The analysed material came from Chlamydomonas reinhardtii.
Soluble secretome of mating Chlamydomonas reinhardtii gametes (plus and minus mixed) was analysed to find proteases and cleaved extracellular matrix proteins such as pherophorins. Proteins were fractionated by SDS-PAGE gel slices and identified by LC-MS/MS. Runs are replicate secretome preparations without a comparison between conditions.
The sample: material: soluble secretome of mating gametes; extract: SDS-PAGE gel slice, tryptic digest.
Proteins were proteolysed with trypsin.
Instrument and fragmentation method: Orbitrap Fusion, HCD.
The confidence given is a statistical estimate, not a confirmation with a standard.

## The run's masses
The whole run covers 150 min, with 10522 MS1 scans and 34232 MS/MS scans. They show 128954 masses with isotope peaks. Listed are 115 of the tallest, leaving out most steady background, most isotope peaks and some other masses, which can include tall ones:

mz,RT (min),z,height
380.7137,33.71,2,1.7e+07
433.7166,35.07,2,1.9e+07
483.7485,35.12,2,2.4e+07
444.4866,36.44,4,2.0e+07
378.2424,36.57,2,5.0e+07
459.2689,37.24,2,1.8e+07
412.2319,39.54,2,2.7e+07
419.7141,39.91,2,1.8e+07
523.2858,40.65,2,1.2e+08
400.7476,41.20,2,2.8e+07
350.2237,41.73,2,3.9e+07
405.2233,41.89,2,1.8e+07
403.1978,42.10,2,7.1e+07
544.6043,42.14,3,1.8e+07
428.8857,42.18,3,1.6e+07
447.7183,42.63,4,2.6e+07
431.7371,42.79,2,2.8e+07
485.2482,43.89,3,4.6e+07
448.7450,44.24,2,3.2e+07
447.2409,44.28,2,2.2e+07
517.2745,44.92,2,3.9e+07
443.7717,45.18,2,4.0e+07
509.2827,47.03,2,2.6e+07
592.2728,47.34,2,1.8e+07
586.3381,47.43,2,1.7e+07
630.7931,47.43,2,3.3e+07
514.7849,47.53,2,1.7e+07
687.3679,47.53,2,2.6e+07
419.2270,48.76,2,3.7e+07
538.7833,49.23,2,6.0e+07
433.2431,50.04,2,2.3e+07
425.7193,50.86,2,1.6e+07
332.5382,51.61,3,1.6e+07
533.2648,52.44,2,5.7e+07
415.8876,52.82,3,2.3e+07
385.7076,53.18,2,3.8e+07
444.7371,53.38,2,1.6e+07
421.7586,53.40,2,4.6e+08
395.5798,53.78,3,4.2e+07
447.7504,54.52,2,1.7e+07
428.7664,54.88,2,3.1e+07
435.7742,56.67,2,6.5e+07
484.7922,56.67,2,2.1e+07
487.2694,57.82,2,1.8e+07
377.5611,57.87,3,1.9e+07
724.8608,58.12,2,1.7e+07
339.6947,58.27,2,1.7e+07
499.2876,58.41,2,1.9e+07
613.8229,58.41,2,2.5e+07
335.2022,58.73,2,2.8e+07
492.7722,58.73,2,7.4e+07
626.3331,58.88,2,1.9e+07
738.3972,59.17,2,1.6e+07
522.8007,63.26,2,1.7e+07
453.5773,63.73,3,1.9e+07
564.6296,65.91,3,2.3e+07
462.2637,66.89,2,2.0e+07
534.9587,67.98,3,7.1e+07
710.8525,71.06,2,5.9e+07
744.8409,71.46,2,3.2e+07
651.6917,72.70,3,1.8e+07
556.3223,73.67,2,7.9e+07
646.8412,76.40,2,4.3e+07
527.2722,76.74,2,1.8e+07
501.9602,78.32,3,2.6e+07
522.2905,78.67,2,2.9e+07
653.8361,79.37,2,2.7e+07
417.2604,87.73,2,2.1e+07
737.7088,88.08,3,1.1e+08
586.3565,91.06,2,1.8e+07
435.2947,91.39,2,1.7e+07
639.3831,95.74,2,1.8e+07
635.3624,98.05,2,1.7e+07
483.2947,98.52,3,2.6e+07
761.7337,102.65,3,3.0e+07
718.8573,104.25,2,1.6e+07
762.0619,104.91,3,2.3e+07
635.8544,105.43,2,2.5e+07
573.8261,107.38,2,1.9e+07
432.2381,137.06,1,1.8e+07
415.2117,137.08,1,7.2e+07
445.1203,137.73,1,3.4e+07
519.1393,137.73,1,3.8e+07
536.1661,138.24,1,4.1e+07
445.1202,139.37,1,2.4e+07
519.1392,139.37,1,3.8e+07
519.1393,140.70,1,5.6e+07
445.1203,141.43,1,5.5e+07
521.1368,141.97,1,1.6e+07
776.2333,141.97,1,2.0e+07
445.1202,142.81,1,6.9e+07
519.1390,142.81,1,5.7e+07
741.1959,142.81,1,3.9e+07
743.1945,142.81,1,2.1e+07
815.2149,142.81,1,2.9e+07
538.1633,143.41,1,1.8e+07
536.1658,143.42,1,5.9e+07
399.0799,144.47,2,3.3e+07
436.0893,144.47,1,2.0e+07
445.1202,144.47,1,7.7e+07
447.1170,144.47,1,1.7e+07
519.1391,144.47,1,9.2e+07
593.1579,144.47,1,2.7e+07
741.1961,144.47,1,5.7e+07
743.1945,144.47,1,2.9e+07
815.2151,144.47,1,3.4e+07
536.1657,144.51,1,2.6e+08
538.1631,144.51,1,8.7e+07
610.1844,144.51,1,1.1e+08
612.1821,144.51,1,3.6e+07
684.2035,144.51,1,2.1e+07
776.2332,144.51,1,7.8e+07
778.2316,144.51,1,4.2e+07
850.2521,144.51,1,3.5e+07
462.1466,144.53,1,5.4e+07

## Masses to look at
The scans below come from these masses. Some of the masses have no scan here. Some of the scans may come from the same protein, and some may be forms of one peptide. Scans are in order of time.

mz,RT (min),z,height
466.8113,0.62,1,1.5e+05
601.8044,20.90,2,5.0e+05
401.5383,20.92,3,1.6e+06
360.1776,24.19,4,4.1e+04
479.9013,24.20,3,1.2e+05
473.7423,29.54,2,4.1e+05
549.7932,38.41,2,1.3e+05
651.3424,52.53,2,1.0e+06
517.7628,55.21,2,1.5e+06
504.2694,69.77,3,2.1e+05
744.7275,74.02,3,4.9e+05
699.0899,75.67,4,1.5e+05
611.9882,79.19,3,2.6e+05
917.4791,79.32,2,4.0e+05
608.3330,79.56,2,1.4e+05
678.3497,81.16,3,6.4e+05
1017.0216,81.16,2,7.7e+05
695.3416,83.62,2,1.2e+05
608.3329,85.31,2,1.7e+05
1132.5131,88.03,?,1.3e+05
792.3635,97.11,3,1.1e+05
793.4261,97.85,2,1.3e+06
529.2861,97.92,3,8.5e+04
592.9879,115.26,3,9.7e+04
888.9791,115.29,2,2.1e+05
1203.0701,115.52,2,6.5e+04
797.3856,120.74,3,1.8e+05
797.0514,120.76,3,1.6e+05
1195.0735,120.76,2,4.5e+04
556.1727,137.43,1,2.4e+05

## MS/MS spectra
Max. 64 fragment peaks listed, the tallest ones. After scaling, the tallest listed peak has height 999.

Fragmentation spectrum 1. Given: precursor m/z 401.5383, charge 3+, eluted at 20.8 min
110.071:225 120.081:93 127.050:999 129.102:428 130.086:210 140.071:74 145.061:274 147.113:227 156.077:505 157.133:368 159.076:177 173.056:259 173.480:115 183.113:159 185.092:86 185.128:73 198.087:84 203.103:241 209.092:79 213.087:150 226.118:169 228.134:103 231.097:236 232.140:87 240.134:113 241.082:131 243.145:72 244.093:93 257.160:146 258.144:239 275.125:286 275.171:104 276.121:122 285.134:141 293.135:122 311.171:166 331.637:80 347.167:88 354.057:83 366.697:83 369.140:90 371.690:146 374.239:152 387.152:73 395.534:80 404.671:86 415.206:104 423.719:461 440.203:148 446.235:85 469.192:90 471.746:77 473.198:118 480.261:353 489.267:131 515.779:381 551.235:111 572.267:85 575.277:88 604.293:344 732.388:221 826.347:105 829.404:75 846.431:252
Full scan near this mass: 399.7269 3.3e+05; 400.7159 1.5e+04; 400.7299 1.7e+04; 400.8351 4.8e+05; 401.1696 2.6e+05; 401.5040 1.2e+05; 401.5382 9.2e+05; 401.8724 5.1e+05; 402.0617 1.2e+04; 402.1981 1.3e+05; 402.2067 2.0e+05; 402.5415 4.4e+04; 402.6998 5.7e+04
Fragment ions: y1-H2O+ at 129.102 | y1-NH3+ at 130.086 | a2+ at 145.061 | y1+ at 147.113 | b2+ at 173.056 | b3+ at 244.093 | y2-H2O+ at 257.160 | y2-NH3+ at 258.144 | y2+ at 275.171 | y6++ at 366.697 | y3+ at 374.239 | p-H2O+++ at 395.534 | y7-NH3++ at 415.206 | y7++ at 423.719 | y8-NH3++ at 471.746 | int(NKDD) at 473.198 | y8++ at 480.261 | y4+ at 489.267 | y9++ at 515.779 | y5+ at 604.293 | y6+ at 732.388 | y7-NH3+ at 829.404 | y7+ at 846.431
Peptide matches:
- GDALNKDDVQK	0.99
From: NAD(P)-binding domain-containing protein (CHLRE_06g300700v5, A0A2K3DR14)

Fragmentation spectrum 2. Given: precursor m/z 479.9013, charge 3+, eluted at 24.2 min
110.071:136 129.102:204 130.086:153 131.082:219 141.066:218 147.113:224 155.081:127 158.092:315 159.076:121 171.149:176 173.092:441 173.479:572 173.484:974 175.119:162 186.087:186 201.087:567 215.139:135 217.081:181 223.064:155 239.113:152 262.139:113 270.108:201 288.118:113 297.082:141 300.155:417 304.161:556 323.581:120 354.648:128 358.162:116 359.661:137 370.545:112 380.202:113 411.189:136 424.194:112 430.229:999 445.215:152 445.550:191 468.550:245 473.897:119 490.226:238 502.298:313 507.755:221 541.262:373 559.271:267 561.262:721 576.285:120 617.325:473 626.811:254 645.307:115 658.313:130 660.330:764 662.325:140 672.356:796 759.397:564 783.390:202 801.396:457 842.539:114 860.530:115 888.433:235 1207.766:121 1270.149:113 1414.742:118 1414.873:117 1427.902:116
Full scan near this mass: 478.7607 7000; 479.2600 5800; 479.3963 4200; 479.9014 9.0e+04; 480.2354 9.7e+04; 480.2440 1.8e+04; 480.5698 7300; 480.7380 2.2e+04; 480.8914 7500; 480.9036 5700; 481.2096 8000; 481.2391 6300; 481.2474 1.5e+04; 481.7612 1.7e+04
Fragment ions: imm(H) at 110.071 | y1-H2O+ at 129.102 | y1-NH3+ at 130.086 | y1+ at 147.113 | a2+ at 158.092 | b2+ at 186.087 | b3-NH3+ at 270.108 | b6++ at 354.648 | b7++ at 411.189 | b4+ at 424.194 | p-H2O+++ at 473.897 | y5+ at 502.298 | y9++ at 507.755 | y10++ at 576.285 | y6+ at 617.325 | y11++ at 626.811 | y12++ at 662.325
Peptide matches:
- NATHHM[+15.9949]IN[+0.9840]GANLK	0.99
From: a variant or close relative of Phosphoglycerate dehydrogenase (CHLRE_07g344400v5, A0A2K3DKV5)

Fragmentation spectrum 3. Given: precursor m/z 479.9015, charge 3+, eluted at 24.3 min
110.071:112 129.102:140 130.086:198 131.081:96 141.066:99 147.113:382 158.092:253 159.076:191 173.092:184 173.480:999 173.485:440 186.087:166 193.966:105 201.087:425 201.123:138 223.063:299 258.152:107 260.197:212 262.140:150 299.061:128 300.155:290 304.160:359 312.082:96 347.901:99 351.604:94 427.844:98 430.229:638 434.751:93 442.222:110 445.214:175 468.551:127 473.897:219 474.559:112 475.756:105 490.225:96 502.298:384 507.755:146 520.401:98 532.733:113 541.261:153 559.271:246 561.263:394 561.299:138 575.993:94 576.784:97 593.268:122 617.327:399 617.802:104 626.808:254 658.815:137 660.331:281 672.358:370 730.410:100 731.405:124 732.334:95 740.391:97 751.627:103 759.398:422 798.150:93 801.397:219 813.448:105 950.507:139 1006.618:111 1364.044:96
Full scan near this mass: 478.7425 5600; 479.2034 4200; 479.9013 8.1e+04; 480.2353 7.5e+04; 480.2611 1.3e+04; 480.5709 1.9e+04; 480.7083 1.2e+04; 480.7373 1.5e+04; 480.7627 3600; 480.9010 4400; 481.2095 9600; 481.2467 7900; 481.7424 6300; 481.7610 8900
The same precursor as scan 2 and at about the same time. The peaks in common include scan 2's b2+, y1+, y5+, y6+, y9++ and y11++.
Fragment ions: imm(H) at 110.071 | y1-H2O+ at 129.102 | y1-NH3+ at 130.086 | y1+ at 147.113 | a2+ at 158.092 | b2+ at 186.087 | y2+ at 260.197 | p-H2O+++ at 473.897 | y9-CH4SO++ at 475.756 | y5+ at 502.298 | y9++ at 507.755 | b10++ at 532.733 | y6+ at 617.327 | y11-H2O++ at 617.802 | y11++ at 626.808 | y7+ at 730.410 | y8-CH4SO+ at 813.448 | y9-CH4SO+ at 950.507
Peptide matches:
- NATHHM[+15.9949]IN[+0.9840]GANLK	0.99
From: a variant or close relative of Phosphoglycerate dehydrogenase (CHLRE_07g344400v5, A0A2K3DKV5)

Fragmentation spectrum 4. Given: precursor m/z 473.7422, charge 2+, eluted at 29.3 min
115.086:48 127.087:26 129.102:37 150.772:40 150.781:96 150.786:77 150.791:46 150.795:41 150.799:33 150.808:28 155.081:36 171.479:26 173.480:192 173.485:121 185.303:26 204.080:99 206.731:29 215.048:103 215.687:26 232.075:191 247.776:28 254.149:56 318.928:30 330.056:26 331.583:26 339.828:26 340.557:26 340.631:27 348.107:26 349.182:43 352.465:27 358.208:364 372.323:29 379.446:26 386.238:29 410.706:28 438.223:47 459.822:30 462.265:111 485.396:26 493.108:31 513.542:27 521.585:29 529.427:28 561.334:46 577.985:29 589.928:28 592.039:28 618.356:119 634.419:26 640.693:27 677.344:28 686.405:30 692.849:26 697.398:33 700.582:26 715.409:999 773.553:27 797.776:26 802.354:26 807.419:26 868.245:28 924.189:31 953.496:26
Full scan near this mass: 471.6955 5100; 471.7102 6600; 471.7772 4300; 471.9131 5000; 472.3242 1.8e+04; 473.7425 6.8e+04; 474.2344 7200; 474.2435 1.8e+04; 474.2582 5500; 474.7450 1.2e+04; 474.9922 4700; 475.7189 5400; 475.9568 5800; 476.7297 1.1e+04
Fragment ions: int(PG-CO) at 127.087 | int(PG) at 155.081 | a2+ at 204.080 | b2+ at 232.075 | int(PGV) at 254.149 | y3+ at 349.182 | y7++ at 358.208 | y8++ at 438.223 | y4+ at 462.265 | y5+ at 561.334 | y6+ at 618.356 | y7-H2O+ at 697.398 | y7+ at 715.409
Peptide matches:
- AC[+57.0215]PGVISSR	0.99
From: a variant or close relative of Phosphoglycerate dehydrogenase (CHLRE_07g344400v5, A0A2K3DKV5)

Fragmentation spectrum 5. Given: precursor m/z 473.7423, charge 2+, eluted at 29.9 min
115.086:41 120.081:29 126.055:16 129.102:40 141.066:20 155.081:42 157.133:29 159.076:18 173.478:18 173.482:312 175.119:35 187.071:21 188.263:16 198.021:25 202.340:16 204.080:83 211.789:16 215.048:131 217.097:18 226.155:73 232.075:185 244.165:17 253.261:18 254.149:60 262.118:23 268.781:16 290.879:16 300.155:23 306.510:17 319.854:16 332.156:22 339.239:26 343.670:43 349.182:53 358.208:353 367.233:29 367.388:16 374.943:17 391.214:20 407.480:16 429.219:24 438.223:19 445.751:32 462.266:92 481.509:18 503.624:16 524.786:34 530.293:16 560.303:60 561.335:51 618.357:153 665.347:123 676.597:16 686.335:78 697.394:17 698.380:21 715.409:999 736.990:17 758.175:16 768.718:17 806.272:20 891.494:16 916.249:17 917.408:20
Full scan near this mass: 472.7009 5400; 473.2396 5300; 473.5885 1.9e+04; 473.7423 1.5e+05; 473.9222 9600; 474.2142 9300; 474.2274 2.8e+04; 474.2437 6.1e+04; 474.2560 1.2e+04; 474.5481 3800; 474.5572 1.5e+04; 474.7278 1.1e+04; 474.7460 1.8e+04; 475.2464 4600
The same precursor as scan 4. Recurring here: scan 4's b2+, y3+, y4+, y5+, y6+, y7+, y7++ and y8++.
Fragment ions: int(PG) at 155.081 | y1+ at 175.119 | a2+ at 204.080 | b2+ at 232.075 | int(PGV) at 254.149 | y3-NH3+ at 332.156 | y3+ at 349.182 | y7++ at 358.208 | int(PGVI) at 367.233 | y8-H2O++ at 429.219 | y8++ at 438.223 | y4+ at 462.266 | y5+ at 561.335 | y6+ at 618.357 | y7-H2O+ at 697.394 | y7-NH3+ at 698.380 | y7+ at 715.409
Peptide matches:
- AC[+57.0215]PGVISSR	0.99
From: a variant or close relative of Phosphoglycerate dehydrogenase (CHLRE_07g344400v5, A0A2K3DKV5)

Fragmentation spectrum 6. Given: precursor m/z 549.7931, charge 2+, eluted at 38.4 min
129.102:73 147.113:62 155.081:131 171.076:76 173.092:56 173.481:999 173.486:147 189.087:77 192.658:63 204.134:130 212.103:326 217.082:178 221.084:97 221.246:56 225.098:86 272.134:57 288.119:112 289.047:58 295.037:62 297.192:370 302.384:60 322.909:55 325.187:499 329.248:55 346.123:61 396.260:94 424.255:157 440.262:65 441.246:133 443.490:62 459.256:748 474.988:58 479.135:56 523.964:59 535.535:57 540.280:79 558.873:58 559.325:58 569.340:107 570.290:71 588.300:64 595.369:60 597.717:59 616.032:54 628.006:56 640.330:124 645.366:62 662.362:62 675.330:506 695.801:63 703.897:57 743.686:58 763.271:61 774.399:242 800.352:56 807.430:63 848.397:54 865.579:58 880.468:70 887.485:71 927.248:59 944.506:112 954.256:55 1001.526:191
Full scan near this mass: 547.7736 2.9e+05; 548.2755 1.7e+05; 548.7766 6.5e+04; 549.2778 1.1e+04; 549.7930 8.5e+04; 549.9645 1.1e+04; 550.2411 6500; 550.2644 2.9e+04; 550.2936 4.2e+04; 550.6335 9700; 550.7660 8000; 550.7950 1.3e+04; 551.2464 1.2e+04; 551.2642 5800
Fragment ions: y1-H2O+ at 129.102 | y1+ at 147.113 | b2+ at 155.081 | int(SE-CO) at 189.087 | y2+ at 204.134 | b3+ at 212.103 | int(SE) at 217.082 | a4+ at 297.192 | b4+ at 325.187 | a5+ at 396.260 | b5+ at 424.255 | y5-H2O+ at 441.246 | y5+ at 459.256 | y6-H2O+ at 570.290 | y6+ at 588.300 | b7+ at 640.330 | y7+ at 675.330 | y8+ at 774.399 | y9+ at 887.485 | y10+ at 944.506 | y11+ at 1001.526
Peptide matches:
- PGGLVSEPGTGK	0.99
From: NAD(P)-binding domain-containing protein (CHLRE_06g300700v5, A0A2K3DR14)

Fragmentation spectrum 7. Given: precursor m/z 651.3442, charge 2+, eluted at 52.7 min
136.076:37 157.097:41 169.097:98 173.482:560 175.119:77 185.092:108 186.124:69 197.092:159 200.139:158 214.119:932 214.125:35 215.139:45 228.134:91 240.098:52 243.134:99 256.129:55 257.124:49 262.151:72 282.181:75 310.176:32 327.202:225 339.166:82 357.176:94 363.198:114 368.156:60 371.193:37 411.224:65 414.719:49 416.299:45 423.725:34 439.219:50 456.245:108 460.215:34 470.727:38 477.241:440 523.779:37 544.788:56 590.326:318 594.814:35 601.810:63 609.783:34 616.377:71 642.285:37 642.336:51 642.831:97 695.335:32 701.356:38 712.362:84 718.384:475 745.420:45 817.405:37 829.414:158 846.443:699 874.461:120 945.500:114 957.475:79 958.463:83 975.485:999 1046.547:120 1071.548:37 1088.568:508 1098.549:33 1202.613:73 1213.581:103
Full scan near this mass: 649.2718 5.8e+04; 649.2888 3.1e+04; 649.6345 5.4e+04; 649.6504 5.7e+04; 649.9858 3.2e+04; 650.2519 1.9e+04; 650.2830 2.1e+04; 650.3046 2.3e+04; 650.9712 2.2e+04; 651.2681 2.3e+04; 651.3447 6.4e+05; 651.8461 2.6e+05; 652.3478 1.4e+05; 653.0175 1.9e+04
Fragment ions: y1+ at 175.119 | a2+ at 186.124 | b2-NH3+ at 197.092 | int(NI-CO) at 200.139 | b2+ at 214.119 | int(IE-CO) at 215.139 | int(NI) at 228.134 | int(IE) at 243.134 | int(QQ) at 257.124 | y2+ at 262.151 | b3-NH3+ at 310.176 | b3+ at 327.202 | int(NIE-H2O) at 339.166 | int(NIE) at 357.176 | y3+ at 363.198 | int(IEQ) at 371.193 | y7-H2O++ at 414.719 | y7++ at 423.725 | b4-NH3+ at 439.219 | b4+ at 456.245 | y4-NH3+ at 460.215 | y4+ at 477.241 | y9++ at 544.788 | y5+ at 590.326 | y10++ at 601.810 | p-H2O++ at 642.336 | p-NH3++ at 642.831 | b6-NH3+ at 695.335 | y6-NH3+ at 701.356 | b6+ at 712.362 | y6+ at 718.384 | y7-NH3+ at 829.414 | y7+ at 846.443 | y8-H2O+ at 957.475 | y8-NH3+ at 958.463 | y8+ at 975.485 | y9-NH3+ at 1071.548 | y9+ at 1088.568 | y10+ at 1202.613
Peptide matches:
- VNIEQQINTSR	0.99
From: a variant or close relative of Phosphoglycerate dehydrogenase (CHLRE_07g344400v5, A0A2K3DKV5)

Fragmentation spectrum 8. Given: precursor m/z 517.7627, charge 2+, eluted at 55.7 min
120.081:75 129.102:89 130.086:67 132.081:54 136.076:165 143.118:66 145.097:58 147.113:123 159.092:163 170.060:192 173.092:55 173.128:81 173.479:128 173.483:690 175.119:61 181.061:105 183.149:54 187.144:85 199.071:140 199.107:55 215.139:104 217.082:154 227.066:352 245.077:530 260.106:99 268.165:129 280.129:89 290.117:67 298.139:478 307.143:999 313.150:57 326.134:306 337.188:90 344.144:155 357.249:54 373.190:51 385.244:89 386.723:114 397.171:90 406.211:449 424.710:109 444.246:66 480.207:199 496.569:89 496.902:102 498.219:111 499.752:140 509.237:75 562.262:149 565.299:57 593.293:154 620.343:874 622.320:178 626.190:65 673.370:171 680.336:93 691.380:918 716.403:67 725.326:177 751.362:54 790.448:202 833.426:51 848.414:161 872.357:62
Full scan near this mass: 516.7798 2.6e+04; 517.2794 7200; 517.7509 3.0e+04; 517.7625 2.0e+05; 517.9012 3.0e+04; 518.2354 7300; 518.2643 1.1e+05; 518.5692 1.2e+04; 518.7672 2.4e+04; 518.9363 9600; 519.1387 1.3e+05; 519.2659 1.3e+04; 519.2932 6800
Fragment ions: y1-H2O+ at 129.102 | y1-NH3+ at 130.086 | int(AT-CO) at 145.097 | y1+ at 147.113 | int(AT) at 173.092 | int(TL-CO) at 187.144 | int(TL) at 215.139 | a2+ at 217.082 | b2-H2O+ at 227.066 | b2+ at 245.077 | int(VC[+57.0215]) at 260.106 | y2-NH3+ at 290.117 | y2+ at 307.143 | b3-H2O+ at 326.134 | y6-H2O++ at 337.188 | b3+ at 344.144 | int(LVC[+57.0215]) at 373.190 | int(VATL) at 385.244 | y7-H2O++ at 386.723 | b4-H2O+ at 397.171 | y3+ at 406.211 | b5-H2O+ at 498.219 | y5+ at 620.343 | y6-H2O+ at 673.370 | y6+ at 691.380 | y7+ at 790.448
Peptide matches:
- EDVATLVC[+57.0215]K	0.99
From: NAD(P)-binding domain-containing protein (CHLRE_06g300700v5, A0A2K3DR14)

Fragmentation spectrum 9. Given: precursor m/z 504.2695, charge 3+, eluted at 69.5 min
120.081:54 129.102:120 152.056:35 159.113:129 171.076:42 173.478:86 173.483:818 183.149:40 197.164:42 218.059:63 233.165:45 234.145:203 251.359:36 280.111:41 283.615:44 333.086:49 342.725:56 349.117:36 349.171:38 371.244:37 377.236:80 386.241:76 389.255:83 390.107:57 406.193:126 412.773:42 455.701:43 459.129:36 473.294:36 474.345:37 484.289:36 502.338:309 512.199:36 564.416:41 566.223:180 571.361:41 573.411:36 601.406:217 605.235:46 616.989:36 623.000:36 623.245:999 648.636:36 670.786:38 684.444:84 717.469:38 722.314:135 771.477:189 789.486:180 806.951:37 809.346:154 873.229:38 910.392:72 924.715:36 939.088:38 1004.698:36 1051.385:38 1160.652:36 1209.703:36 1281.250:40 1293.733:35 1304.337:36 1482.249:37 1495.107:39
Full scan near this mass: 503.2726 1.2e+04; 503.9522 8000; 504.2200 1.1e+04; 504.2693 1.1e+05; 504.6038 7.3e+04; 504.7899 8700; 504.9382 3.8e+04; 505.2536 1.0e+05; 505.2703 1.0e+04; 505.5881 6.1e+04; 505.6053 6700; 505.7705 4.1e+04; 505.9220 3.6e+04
Fragment ions: imm(F) at 120.081 | y1-H2O+ at 129.102 | int(GC[+57.0215]) at 218.059 | y2+ at 234.145 | y5++ at 283.615 | int(C[+57.0215]GD) at 333.086 | b6-H2O++ at 342.725 | y3+ at 349.171 | b3-H2O+ at 371.244 | b7-H2O++ at 386.241 | b3+ at 389.255 | int(GC[+57.0215]GD) at 390.107 | y4+ at 406.193 | y9++ at 455.701 | b9++ at 473.294 | a4+ at 474.345 | b4+ at 502.338 | y5+ at 566.223 | a5+ at 573.411 | b5+ at 601.406 | y6-H2O+ at 605.235 | y6+ at 623.245 | b6-H2O+ at 684.444 | y7+ at 722.314 | b7-H2O+ at 771.477 | b7+ at 789.486 | y8+ at 809.346 | y9+ at 910.392
Peptide matches:
- KFILVTSVGC[+57.0215]GDSK	0.99
From: NAD(P)-binding domain-containing protein (CHLRE_06g300700v5, A0A2K3DR14)

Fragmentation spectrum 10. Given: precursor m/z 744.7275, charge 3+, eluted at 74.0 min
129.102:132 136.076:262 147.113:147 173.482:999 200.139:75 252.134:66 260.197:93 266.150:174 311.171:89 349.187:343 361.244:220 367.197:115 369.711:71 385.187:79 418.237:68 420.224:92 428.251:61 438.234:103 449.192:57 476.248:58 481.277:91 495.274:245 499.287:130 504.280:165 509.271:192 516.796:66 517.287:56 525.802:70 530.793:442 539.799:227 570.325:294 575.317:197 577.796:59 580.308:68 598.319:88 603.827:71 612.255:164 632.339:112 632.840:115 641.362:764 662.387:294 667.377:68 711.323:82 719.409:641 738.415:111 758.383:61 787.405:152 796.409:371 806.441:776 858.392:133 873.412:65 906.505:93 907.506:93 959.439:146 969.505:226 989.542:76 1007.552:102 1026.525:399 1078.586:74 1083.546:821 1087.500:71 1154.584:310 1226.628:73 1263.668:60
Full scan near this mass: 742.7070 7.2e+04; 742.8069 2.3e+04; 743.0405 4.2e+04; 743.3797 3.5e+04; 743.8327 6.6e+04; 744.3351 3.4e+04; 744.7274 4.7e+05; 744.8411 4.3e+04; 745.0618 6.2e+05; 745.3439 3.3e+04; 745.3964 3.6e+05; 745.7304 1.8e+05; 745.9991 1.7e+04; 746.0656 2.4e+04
Fragment ions: y1-H2O+ at 129.102 | imm(Y) at 136.076 | y1+ at 147.113 | b2+ at 200.139 | y2+ at 260.197 | int(APP) at 266.150 | b3-H2O+ at 311.171 | y3+ at 361.244 | int(PPAT) at 367.197 | b8++ at 369.711 | b9++ at 418.237 | b4+ at 428.251 | int(PPATA) at 438.234 | y9-H2O++ at 476.248 | b5-H2O+ at 481.277 | b11-H2O++ at 495.274 | b5+ at 499.287 | b11++ at 504.280 | int(PPATAA) at 509.271 | b12-H2O++ at 530.793 | b12++ at 539.799 | b6+ at 570.325 | b13++ at 575.317 | y12++ at 577.796 | b14++ at 603.827 | b15++ at 632.339 | b15++ 13C at 632.840 | b7+ at 641.362 | y6+ at 662.387 | y7+ at 719.409 | b8+ at 738.415 | y17-H2O++ at 787.405 | y17++ at 796.409 | y8+ at 806.441 | b10+ at 906.505 | b10+ 13C at 907.506 | y9+ at 969.505 | b11-H2O+ at 989.542 | b11+ at 1007.552 | y10+ at 1026.525 | b12+ at 1078.586 | y11+ at 1083.546 | y12+ at 1154.584 | b15+ at 1263.668
Peptide matches:
- AKEVAAAPPATAAGGYSGPGFTIK	0.99
From: Phosphoglycerate dehydrogenase (CHLRE_07g344400v5, A0A2K3DKV5)

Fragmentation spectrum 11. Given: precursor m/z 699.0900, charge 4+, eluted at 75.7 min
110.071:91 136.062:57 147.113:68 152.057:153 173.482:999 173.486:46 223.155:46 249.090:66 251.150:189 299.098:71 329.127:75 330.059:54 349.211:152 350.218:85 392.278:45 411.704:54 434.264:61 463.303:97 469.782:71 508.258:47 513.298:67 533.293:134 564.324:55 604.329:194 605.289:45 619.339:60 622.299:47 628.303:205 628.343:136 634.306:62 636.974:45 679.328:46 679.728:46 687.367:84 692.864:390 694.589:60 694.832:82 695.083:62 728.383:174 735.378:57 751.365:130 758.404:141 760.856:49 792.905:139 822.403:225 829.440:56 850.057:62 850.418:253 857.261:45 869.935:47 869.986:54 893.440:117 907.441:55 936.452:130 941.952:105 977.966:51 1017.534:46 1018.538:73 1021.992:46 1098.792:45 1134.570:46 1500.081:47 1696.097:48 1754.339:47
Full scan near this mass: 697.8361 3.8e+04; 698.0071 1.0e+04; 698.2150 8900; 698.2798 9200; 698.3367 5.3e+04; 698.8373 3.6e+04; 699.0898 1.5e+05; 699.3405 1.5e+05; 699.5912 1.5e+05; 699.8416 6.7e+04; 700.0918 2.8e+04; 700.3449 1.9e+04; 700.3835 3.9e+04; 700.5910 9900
Fragment ions: imm(H) at 110.071 | y1+ at 147.113 | a2+ at 223.155 | b2+ at 251.150 | b6++ at 349.211 | b3+ at 350.218 | y8++ at 411.704 | b8++ at 434.264 | b4+ at 463.303 | b9++ at 469.782 | b10++ at 513.298 | y5+ at 533.293 | y6+ at 604.329 | b12-H2O++ at 619.339 | b12++ at 628.343 | b18+++ at 634.306 | y7-CH4SO+ at 687.367 | b13++ at 692.864 | p-H2O++++ at 694.589 | p-NH3++++ at 694.832 | p-NH3++++ 13C at 695.083 | b14++ at 728.383 | y7+ at 751.365 | y8-CH4SO+ at 758.404 | b15++ at 792.905 | y8+ at 822.403 | y9-CH4SO+ at 829.440 | b25+++ at 850.057 | b16++ at 850.418 | y9+ at 893.440 | b17++ at 907.441 | b18-H2O++ at 941.952 | b19-NH3++ at 977.966 | b20++ at 1021.992
Peptide matches:
- HLVIPHLGASTEEAEDNSAAM[+15.9949]AADTVK	0.99
From: a variant or close relative of Phosphoglycerate dehydrogenase (CHLRE_07g344400v5, A0A2K3DKV5)

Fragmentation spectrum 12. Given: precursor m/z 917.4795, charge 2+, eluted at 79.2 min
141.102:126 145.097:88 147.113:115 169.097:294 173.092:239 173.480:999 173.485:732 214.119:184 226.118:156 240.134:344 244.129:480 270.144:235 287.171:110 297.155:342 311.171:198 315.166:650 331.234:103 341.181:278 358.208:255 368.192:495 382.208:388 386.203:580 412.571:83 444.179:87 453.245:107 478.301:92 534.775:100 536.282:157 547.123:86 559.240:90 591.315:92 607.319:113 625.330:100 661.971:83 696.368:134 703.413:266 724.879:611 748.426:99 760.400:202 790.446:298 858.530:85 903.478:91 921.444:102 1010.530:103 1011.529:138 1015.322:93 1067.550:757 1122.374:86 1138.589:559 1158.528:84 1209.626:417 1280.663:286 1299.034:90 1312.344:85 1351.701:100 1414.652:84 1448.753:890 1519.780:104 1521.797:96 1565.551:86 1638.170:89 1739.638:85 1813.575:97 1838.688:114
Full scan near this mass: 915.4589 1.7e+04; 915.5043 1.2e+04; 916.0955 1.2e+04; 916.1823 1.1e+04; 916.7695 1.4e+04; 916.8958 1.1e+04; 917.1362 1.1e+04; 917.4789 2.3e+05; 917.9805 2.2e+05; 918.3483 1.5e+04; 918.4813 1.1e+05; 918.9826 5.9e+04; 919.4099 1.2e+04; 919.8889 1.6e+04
Fragment ions: int(AP-CO) at 141.102 | a2+ at 145.097 | y1+ at 147.113 | int(AP) at 169.097 | b2+ at 173.092 | int(AAA) at 214.119 | b3-H2O+ at 226.118 | int(AAP) at 240.134 | b3+ at 244.129 | a4+ at 287.171 | b4-H2O+ at 297.155 | int(AAAP) at 311.171 | b4+ at 315.166 | y3+ at 331.234 | a5+ at 358.208 | b5-H2O+ at 368.192 | int(PAAAA) at 382.208 | b5+ at 386.203 | y4+ at 478.301 | b7-H2O+ at 536.282 | b8-H2O+ at 607.319 | b8+ at 625.330 | b9+ at 696.368 | y7+ at 703.413 | y16++ at 724.879 | y17++ at 760.400 | y8+ at 790.446 | y10+ at 1010.530 | y11+ at 1067.550 | y12+ at 1138.589 | y13+ at 1209.626 | y14+ at 1280.663 | y15+ at 1351.701 | y16+ at 1448.753 | y17+ at 1519.780
Peptide matches:
- TAAAAPAAAAGGYSGPAFAIK	0.99
From: a variant or close relative of Phosphoglycerate dehydrogenase (CHLRE_07g344400v5, A0A2K3DKV5)

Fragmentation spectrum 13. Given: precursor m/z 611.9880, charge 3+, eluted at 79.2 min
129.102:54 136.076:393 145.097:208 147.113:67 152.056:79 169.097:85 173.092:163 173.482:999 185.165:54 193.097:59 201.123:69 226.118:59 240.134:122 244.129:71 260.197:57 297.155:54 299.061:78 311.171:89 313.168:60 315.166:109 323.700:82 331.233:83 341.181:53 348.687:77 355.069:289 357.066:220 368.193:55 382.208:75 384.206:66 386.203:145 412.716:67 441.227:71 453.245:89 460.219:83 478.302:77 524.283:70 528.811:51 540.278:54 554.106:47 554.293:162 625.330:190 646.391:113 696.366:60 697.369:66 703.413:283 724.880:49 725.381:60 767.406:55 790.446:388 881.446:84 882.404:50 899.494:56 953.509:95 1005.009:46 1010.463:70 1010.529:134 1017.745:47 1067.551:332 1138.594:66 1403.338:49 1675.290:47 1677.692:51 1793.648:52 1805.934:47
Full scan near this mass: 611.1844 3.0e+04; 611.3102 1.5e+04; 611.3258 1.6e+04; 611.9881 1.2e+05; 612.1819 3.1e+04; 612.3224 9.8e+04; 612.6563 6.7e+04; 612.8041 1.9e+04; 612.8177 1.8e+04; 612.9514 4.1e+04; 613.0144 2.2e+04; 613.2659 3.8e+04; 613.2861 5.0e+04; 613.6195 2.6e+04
The same neutral mass as scan 12, in a different charge state and at about the same time. The peaks in common include scan 12's y3+, y4+, y7+, y8+, y10+, y11+, y12+ and y16++.
Fragment ions: y1-H2O+ at 129.102 | imm(Y) at 136.076 | a2+ at 145.097 | y1+ at 147.113 | int(AP) at 169.097 | b2+ at 173.092 | b3-H2O+ at 226.118 | int(AAP) at 240.134 | b3+ at 244.129 | y2+ at 260.197 | b4-H2O+ at 297.155 | int(AAAP) at 311.171 | b4+ at 315.166 | y6++ at 323.700 | y3+ at 331.233 | b5-H2O+ at 368.193 | int(PAAAA) at 382.208 | b5+ at 386.203 | y4+ at 478.302 | b7+ at 554.293 | b8+ at 625.330 | y6+ at 646.391 | b9+ at 696.366 | y7+ at 703.413 | y16++ at 724.880 | y16++ 13C at 725.381 | b10+ at 767.406 | y8+ at 790.446 | b12+ at 881.446 | y9+ at 953.509 | y10+ at 1010.529 | y11+ at 1067.551 | y12+ at 1138.594
Peptide matches:
- TAAAAPAAAAGGYSGPAFAIK	0.99
From: a variant or close relative of Phosphoglycerate dehydrogenase (CHLRE_07g344400v5, A0A2K3DKV5)

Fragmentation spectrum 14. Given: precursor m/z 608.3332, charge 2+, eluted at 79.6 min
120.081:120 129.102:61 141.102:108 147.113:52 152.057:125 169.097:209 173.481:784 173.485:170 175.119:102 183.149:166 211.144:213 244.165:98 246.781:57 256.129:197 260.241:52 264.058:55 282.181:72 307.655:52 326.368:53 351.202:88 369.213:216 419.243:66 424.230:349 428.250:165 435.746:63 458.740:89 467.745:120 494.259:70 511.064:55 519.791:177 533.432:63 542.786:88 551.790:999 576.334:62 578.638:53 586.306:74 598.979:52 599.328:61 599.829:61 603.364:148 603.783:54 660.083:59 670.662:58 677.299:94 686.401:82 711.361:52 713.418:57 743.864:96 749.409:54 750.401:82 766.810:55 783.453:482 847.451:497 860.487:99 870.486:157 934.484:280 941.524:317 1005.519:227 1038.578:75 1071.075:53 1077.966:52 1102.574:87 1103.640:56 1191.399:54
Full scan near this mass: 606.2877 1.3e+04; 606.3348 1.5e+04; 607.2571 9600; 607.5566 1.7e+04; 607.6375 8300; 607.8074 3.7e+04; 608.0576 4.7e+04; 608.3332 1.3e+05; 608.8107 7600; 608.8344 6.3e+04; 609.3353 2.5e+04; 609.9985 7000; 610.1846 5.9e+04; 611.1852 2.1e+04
Fragment ions: int(PA-CO) at 141.102 | int(PA) at 169.097 | y1+ at 175.119 | a2+ at 183.149 | b2+ at 211.144 | int(PAS) at 256.129 | b3+ at 282.181 | b4-H2O+ at 351.202 | b4+ at 369.213 | y3+ at 419.243 | y7++ at 424.230 | y8-CH4SO++ at 435.746 | y8-H2O++ at 458.740 | y8++ at 467.745 | y9-H2O++ at 494.259 | y10-CH4SO++ at 519.791 | y10-H2O++ at 542.786 | y10++ at 551.790 | p-CH4SO++ at 576.334 | p-H2O++ at 599.328 | p-H2O++ 13C at 599.829 | y5+ at 603.364 | y6-CH4SO+ at 686.401 | y6+ at 750.401 | y7-CH4SO+ at 783.453 | y7+ at 847.451 | y8-CH4SO+ at 870.486 | y8+ at 934.484 | y9-CH4SO+ at 941.524 | y9+ at 1005.519 | y10-CH4SO+ at 1038.578 | y10+ at 1102.574
Peptide matches:
- LPASPM[+15.9949]AIMLR	0.99
From: Phosphoglycerate dehydrogenase (CHLRE_07g344400v5, A0A2K3DKV5)

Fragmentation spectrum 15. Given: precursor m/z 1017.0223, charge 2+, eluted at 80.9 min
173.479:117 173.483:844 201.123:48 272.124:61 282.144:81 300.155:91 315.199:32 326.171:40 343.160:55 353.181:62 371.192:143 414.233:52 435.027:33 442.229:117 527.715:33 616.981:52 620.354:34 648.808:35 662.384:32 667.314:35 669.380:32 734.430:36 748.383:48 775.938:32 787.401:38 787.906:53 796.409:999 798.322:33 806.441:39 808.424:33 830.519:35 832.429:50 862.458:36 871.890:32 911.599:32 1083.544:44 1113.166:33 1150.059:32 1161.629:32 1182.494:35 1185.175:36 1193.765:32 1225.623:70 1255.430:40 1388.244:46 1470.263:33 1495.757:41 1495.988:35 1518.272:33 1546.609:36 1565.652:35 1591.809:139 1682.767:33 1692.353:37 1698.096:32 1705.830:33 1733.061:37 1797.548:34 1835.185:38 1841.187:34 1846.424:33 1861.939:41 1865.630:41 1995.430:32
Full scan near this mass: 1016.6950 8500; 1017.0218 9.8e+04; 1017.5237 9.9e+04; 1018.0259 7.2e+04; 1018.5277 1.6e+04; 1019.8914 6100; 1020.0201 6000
Against scan 10, the neutral mass is about 199.13 Da lighter. Recurring here: scan 10's y6+, y8+, y11+ and y17++. Moved by the same mass: scan 10's b5+ to 300.155 (b3+ here), b6+ to 371.192 (b4+ here), b7+ to 442.229 (b5+ here), b11+ to 808.424 (b9+ here).
Fragment ions: a2+ at 201.123 | b3-H2O+ at 282.144 | b3+ at 300.155 | b4-H2O+ at 353.181 | b4+ at 371.192 | a5+ at 414.233 | b5+ at 442.229 | y6+ at 662.384 | y17-H2O++ at 787.401 | y17-H2O++ 13C at 787.906 | y17++ at 796.409 | y8+ at 806.441 | b9+ at 808.424 | y11+ at 1083.544 | y13+ at 1225.623 | y17+ at 1591.809
Peptide matches:
- EVAAAPPATAAGGYSGPGFTIK	0.90
From: Phosphoglycerate dehydrogenase (CHLRE_07g344400v5, A0A2K3DKV5)

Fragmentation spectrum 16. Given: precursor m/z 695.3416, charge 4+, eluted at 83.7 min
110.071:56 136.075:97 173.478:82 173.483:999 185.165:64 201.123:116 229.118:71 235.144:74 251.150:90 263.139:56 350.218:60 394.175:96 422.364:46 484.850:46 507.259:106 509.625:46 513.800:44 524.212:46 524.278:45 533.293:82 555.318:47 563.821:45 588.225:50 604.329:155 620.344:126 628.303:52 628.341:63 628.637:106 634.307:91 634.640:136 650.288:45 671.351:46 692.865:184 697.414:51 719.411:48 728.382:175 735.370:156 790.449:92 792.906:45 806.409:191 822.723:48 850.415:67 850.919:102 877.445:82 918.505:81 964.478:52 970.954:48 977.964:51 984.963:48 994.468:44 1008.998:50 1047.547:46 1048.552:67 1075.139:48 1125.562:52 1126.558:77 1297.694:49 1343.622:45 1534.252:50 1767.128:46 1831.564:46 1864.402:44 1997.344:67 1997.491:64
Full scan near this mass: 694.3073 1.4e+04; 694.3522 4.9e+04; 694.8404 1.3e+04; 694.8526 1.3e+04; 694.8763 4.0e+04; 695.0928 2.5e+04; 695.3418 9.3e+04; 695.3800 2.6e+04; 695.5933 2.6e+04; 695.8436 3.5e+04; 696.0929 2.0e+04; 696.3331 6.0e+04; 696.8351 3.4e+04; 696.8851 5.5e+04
Fragment ions: imm(H) at 110.071 | b2+ at 251.150 | b3+ at 350.218 | y5+ at 533.293 | b11++ at 563.821 | y6+ at 604.329 | b12++ at 628.341 | b18+++ at 634.307 | b18+++ 13C at 634.640 | b13++ at 692.865 | b6+ at 697.414 | b14++ at 728.382 | y7+ at 735.370 | b15++ at 792.906 | y8+ at 806.409 | b16++ at 850.415 | b16++ 13C at 850.919 | y9+ at 877.445 | y10+ at 964.478 | b19-NH3++ at 977.964
Peptide matches:
- HLVIPHLGASTEEAEDNSAAMAADTVK as its M+1 isotope	0.99
From: a variant or close relative of Phosphoglycerate dehydrogenase (CHLRE_07g344400v5, A0A2K3DKV5)

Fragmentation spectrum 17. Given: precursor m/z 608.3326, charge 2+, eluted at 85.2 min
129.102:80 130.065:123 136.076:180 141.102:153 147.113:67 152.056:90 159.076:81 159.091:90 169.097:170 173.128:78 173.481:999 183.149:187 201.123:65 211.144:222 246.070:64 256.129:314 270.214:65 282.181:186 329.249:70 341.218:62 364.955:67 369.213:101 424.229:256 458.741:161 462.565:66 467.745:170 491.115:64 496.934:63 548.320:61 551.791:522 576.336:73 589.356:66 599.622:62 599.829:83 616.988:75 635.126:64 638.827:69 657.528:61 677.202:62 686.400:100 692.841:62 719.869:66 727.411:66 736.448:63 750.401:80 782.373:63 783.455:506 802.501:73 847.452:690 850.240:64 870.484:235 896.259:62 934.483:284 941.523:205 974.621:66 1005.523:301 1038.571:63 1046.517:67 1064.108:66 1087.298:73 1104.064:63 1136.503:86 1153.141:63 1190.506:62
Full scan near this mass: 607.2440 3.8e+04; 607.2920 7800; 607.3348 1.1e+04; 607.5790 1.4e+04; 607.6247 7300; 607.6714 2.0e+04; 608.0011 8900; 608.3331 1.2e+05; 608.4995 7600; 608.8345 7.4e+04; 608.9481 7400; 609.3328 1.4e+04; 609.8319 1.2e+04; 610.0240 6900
Same precursor as scan 14, but 6 min later. A modification may sit on another residue here, which would move the fragments between the two sites. The peaks in common include that scan's b4+, y6+, y7+, y7++, y8+, y8++, y9+ and y10++.
Fragment ions: a2+ at 183.149 | b2+ at 211.144 | int(PAS) at 256.129 | b3+ at 282.181 | a4+ at 341.218 | b4+ at 369.213 | y7++ at 424.229 | y8-H2O++ at 458.741 | y8++ at 467.745 | y4+ at 548.320 | y10++ at 551.791 | p-CH4SO++ at 576.336 | y6-CH4SO+ at 686.400 | y6+ at 750.401 | y7-CH4SO+ at 783.455 | y7+ at 847.452 | y8-CH4SO+ at 870.484 | y8+ at 934.483 | y9-CH4SO+ at 941.523 | y9+ at 1005.523 | y10-CH4SO+ at 1038.571
Peptide matches:
- LPASPMAIM[+15.9949]LR	0.90
- LPASPM[+15.9949]AIMLR	0.05
Same sequence; the site is what is uncertain.
From: Phosphoglycerate dehydrogenase (CHLRE_07g344400v5, A0A2K3DKV5)

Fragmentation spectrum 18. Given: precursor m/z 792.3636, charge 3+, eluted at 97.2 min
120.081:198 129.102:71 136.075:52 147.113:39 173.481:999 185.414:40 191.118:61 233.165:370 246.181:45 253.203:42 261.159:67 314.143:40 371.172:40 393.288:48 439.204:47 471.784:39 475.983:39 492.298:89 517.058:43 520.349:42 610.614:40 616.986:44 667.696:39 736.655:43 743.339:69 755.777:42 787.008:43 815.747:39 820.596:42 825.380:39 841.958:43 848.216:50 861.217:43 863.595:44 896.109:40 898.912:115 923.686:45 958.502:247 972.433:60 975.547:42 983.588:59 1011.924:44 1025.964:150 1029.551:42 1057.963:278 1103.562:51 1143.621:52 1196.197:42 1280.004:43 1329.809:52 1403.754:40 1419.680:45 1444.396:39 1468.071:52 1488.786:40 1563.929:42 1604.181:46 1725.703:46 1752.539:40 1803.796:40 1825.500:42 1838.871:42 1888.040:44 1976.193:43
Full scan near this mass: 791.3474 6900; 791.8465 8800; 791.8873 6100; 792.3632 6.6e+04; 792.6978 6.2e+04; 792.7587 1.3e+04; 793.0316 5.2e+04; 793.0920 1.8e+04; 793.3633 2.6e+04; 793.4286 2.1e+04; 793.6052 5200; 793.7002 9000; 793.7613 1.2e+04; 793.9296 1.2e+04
Fragment ions: imm(F) at 120.081 | y1-H2O+ at 129.102 | imm(Y) at 136.075 | y1+ at 147.113 | a2+ at 233.165 | y2+ at 246.181 | b2+ at 261.159 | y19+++ at 743.339 | y14++ at 825.380 | y15++ at 898.912 | y8+ at 958.502 | y16++ at 972.433 | y18-CH4SO++ at 1025.964 | y18++ at 1057.963 | y10+ at 1143.621
Peptide matches:
- FIGNM[+15.9949]FDDEM[+15.9949]GKPGTFFYVK	0.90
From: a variant or close relative of Phosphoglycerate dehydrogenase (CHLRE_07g344400v5, A0A2K3DKV5)

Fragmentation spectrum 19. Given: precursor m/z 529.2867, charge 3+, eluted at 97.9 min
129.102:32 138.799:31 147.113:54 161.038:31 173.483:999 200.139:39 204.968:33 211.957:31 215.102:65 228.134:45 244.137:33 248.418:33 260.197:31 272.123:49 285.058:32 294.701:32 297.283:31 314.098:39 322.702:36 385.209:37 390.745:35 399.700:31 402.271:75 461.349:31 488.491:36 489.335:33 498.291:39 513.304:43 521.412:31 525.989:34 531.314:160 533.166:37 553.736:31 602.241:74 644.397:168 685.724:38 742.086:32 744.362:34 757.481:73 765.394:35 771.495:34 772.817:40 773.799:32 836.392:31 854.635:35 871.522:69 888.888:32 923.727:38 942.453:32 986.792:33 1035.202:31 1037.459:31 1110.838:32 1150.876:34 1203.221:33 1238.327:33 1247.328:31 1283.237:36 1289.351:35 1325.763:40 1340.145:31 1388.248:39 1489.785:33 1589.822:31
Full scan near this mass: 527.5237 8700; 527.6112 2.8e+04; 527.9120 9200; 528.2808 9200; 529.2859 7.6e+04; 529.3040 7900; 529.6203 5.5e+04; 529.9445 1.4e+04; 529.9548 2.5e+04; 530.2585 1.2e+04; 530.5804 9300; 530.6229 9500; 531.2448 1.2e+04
Fragment ions: y1-H2O+ at 129.102 | y1+ at 147.113 | b2+ at 215.102 | y2+ at 260.197 | int(EAA) at 272.123 | y6++ at 322.702 | int(IEAA) at 385.209 | y4+ at 402.271 | y5-H2O+ at 513.304 | y5+ at 531.314 | b6+ at 602.241 | y6+ at 644.397 | y7+ at 757.481 | y8+ at 871.522 | b9+ at 942.453
Peptide matches:
- VDSEGNINIIEAAIK	0.99
From: NAD(P)-binding domain-containing protein (CHLRE_06g300700v5, A0A2K3DR14)

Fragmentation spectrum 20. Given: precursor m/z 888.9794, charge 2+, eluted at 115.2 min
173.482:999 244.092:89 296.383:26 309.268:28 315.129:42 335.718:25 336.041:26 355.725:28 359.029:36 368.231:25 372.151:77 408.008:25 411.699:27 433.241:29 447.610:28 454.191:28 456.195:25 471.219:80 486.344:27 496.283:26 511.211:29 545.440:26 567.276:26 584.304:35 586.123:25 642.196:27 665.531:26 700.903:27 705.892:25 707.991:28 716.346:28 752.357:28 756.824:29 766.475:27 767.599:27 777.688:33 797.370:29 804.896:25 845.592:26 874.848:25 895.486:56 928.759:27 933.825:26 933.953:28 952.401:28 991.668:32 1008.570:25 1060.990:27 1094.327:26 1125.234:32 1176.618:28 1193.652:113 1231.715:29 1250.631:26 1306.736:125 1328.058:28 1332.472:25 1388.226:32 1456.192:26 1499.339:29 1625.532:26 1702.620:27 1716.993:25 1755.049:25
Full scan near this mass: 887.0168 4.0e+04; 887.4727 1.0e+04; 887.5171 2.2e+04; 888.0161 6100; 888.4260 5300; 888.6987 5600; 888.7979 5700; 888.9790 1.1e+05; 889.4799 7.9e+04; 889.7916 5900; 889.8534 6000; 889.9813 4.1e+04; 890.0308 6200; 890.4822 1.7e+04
Fragment ions: b2+ at 244.092 | b3+ at 315.129 | b4+ at 372.151 | y4+ at 433.241 | b5-NH3+ at 454.191 | b5+ at 471.219 | b6-NH3+ at 567.276 | b6+ at 584.304 | b8-NH3+ at 752.357 | y8+ at 895.486 | y9+ at 1008.570 | y11-NH3+ at 1176.618 | y11+ at 1193.652 | y12+ at 1306.736
Peptide matches:
- NEAGVLGQITTFLGTQK	0.99
From: a variant or close relative of Phosphoglycerate dehydrogenase (CHLRE_07g344400v5, A0A2K3DKV5)

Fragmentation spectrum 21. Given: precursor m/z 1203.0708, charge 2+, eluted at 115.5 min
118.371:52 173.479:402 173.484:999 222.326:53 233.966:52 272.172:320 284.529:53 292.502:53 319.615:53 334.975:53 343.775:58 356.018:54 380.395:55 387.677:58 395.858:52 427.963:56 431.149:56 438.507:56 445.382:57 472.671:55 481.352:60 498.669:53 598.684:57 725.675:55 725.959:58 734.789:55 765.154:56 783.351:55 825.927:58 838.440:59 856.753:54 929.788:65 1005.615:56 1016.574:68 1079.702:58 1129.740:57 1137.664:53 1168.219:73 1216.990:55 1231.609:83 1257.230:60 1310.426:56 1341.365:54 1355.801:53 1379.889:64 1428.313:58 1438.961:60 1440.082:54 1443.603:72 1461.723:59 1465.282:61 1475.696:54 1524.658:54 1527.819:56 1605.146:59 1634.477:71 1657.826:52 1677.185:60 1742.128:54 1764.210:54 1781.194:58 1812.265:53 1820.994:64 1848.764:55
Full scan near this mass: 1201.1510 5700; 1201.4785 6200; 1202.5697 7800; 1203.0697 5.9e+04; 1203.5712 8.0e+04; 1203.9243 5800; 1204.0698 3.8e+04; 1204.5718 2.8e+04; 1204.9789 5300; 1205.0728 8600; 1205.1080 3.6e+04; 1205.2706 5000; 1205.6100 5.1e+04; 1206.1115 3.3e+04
Fragment ions: y2+ at 272.172 | y12+ at 1231.609
Peptide matches:
- VM[+15.9949]DGIEEVDAVVC[+57.0215]TLGGSVADPR	0.60
From: NAD(P)-binding domain-containing protein (CHLRE_06g300700v5, A0A2K3DR14), if the peptide is right

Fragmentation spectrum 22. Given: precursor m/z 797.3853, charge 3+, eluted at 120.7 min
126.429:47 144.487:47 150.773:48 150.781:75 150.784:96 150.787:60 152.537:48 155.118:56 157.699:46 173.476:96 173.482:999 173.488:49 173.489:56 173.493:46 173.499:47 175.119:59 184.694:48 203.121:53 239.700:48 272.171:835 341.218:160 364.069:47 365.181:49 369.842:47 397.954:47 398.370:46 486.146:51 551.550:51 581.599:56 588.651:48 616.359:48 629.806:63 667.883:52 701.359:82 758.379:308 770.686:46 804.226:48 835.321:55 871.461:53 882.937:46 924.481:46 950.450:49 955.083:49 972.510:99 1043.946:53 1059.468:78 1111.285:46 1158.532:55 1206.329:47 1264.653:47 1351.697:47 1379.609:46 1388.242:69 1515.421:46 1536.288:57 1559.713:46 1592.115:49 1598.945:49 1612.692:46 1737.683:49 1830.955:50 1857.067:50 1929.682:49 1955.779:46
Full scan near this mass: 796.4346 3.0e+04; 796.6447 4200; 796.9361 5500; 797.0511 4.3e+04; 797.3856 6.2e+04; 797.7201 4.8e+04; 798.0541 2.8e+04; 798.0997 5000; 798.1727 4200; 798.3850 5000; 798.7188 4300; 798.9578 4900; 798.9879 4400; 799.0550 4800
Fragment ions: y1+ at 175.119 | a2+ at 203.121 | y2+ at 272.171 | y7+ at 701.359 | y8+ at 758.379 | y9+ at 871.461 | y10+ at 972.510 | b10+ at 1059.468 | b11+ at 1158.532
Peptide matches:
- VMDGIEEVDAVVC[+57.0215]TLGGSVADPR as its M+1 isotope	0.90
From: NAD(P)-binding domain-containing protein (CHLRE_06g300700v5, A0A2K3DR14)

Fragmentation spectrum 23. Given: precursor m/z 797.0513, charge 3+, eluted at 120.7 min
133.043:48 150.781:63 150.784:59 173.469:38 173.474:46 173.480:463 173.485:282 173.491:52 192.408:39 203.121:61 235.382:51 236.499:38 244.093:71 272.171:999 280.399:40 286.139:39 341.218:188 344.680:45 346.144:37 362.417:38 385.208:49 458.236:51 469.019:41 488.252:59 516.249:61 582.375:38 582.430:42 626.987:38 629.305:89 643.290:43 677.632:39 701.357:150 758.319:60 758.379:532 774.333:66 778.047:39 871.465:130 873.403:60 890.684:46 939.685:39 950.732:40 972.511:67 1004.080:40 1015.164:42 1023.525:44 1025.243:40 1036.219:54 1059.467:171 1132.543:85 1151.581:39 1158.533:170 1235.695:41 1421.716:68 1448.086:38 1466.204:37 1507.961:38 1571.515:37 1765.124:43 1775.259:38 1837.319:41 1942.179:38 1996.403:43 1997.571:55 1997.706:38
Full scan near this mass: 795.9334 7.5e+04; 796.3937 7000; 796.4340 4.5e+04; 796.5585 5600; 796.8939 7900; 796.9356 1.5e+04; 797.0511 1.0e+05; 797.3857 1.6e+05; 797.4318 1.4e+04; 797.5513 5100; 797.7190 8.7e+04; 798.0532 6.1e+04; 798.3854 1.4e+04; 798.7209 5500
Fragment ions: imm(C(cam)) at 133.043 | a2+ at 203.121 | y2+ at 272.171 | int(DGI) at 286.139 | b3+ at 346.144 | int(VDAV) at 385.208 | y4+ at 458.236 | a5+ at 488.252 | b5+ at 516.249 | y7+ at 701.357 | y8+ at 758.379 | b7+ at 774.333 | y9+ at 871.465 | b8+ at 873.403 | y10+ at 972.511 | b10+ at 1059.467 | y11+ at 1132.543 | b11+ at 1158.533
Peptide matches:
- VMDGIEEVDAVVC[+57.0215]TLGGSVADPR	0.99
From: NAD(P)-binding domain-containing protein (CHLRE_06g300700v5, A0A2K3DR14)

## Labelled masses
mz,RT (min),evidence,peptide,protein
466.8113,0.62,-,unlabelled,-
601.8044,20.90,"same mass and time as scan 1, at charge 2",GDALNKDDVQK,NAD(P)-binding domain-containing protein (A0A2K3DR14)
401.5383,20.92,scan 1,GDALNKDDVQK,NAD(P)-binding domain-containing protein (A0A2K3DR14)
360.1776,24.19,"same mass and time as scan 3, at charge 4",NATHHM[+15.9949]IN[+0.9840]GANLK,a variant or close relative of Phosphoglycerate dehydrogenase (A0A2K3DKV5)
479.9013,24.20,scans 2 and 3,NATHHM[+15.9949]IN[+0.9840]GANLK,a variant or close relative of Phosphoglycerate dehydrogenase (A0A2K3DKV5)
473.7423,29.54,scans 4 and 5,AC[+57.0215]PGVISSR,a variant or close relative of Phosphoglycerate dehydrogenase (A0A2K3DKV5)
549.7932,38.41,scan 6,PGGLVSEPGTGK,NAD(P)-binding domain-containing protein (A0A2K3DR14)
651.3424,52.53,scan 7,VNIEQQINTSR,a variant or close relative of Phosphoglycerate dehydrogenase (A0A2K3DKV5)
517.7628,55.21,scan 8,EDVATLVC[+57.0215]K,NAD(P)-binding domain-containing protein (A0A2K3DR14)
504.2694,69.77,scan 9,KFILVTSVGC[+57.0215]GDSK,NAD(P)-binding domain-containing protein (A0A2K3DR14)
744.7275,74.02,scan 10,AKEVAAAPPATAAGGYSGPGFTIK,Phosphoglycerate dehydrogenase (A0A2K3DKV5)
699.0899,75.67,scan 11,HLVIPHLGASTEEAEDNSAAM[+15.9949]AADTVK,a variant or close relative of Phosphoglycerate dehydrogenase (A0A2K3DKV5)
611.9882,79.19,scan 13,TAAAAPAAAAGGYSGPAFAIK,a variant or close relative of Phosphoglycerate dehydrogenase (A0A2K3DKV5)
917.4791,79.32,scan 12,TAAAAPAAAAGGYSGPAFAIK,a variant or close relative of Phosphoglycerate dehydrogenase (A0A2K3DKV5)
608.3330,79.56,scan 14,LPASPM[+15.9949]AIMLR,Phosphoglycerate dehydrogenase (A0A2K3DKV5)
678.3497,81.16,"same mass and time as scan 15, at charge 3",EVAAAPPATAAGGYSGPGFTIK,Phosphoglycerate dehydrogenase (A0A2K3DKV5)
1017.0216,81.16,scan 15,EVAAAPPATAAGGYSGPGFTIK,Phosphoglycerate dehydrogenase (A0A2K3DKV5)
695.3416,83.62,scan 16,HLVIPHLGASTEEAEDNSAAMAADTVK as its M+1 isotope,a variant or close relative of Phosphoglycerate dehydrogenase (A0A2K3DKV5)
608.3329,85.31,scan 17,LPASPMAIM[+15.9949]LR (site uncertain),Phosphoglycerate dehydrogenase (A0A2K3DKV5)
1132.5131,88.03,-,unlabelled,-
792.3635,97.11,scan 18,FIGNM[+15.9949]FDDEM[+15.9949]GKPGTFFYVK,a variant or close relative of Phosphoglycerate dehydrogenase (A0A2K3DKV5)
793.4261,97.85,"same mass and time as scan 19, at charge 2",VDSEGNINIIEAAIK,NAD(P)-binding domain-containing protein (A0A2K3DR14)
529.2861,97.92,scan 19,VDSEGNINIIEAAIK,NAD(P)-binding domain-containing protein (A0A2K3DR14)
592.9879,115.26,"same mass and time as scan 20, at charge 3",NEAGVLGQITTFLGTQK,a variant or close relative of Phosphoglycerate dehydrogenase (A0A2K3DKV5)
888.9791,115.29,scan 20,NEAGVLGQITTFLGTQK,a variant or close relative of Phosphoglycerate dehydrogenase (A0A2K3DKV5)
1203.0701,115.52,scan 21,VM[+15.9949]DGIEEVDAVVC[+57.0215]TLGGSVADPR (uncertain),"NAD(P)-binding domain-containing protein (A0A2K3DR14), if the peptide is right"
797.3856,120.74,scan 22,VMDGIEEVDAVVC[+57.0215]TLGGSVADPR as its M+1 isotope,NAD(P)-binding domain-containing protein (A0A2K3DR14)
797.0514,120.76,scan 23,VMDGIEEVDAVVC[+57.0215]TLGGSVADPR,NAD(P)-binding domain-containing protein (A0A2K3DR14)
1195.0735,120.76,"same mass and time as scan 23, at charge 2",VMDGIEEVDAVVC[+57.0215]TLGGSVADPR,NAD(P)-binding domain-containing protein (A0A2K3DR14)
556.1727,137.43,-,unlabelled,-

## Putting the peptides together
- Scans 1, 6, 8, 9, 19, 22 and 23: 6 peptides of NAD(P)-binding domain-containing protein (CHLRE_06g300700v5, A0A2K3DR14). These scans cover residues 98-146, 151-164, 205-216 and 232-240 of its 271 residues. Scan 21 may belong here too.
- Scans 2, 3, 4, 5, 7, 10, 11, 12, 13, 14, 15, 16, 17, 18 and 20: 10 peptides of Phosphoglycerate dehydrogenase (CHLRE_07g344400v5, A0A2K3DKV5) or of its close relatives.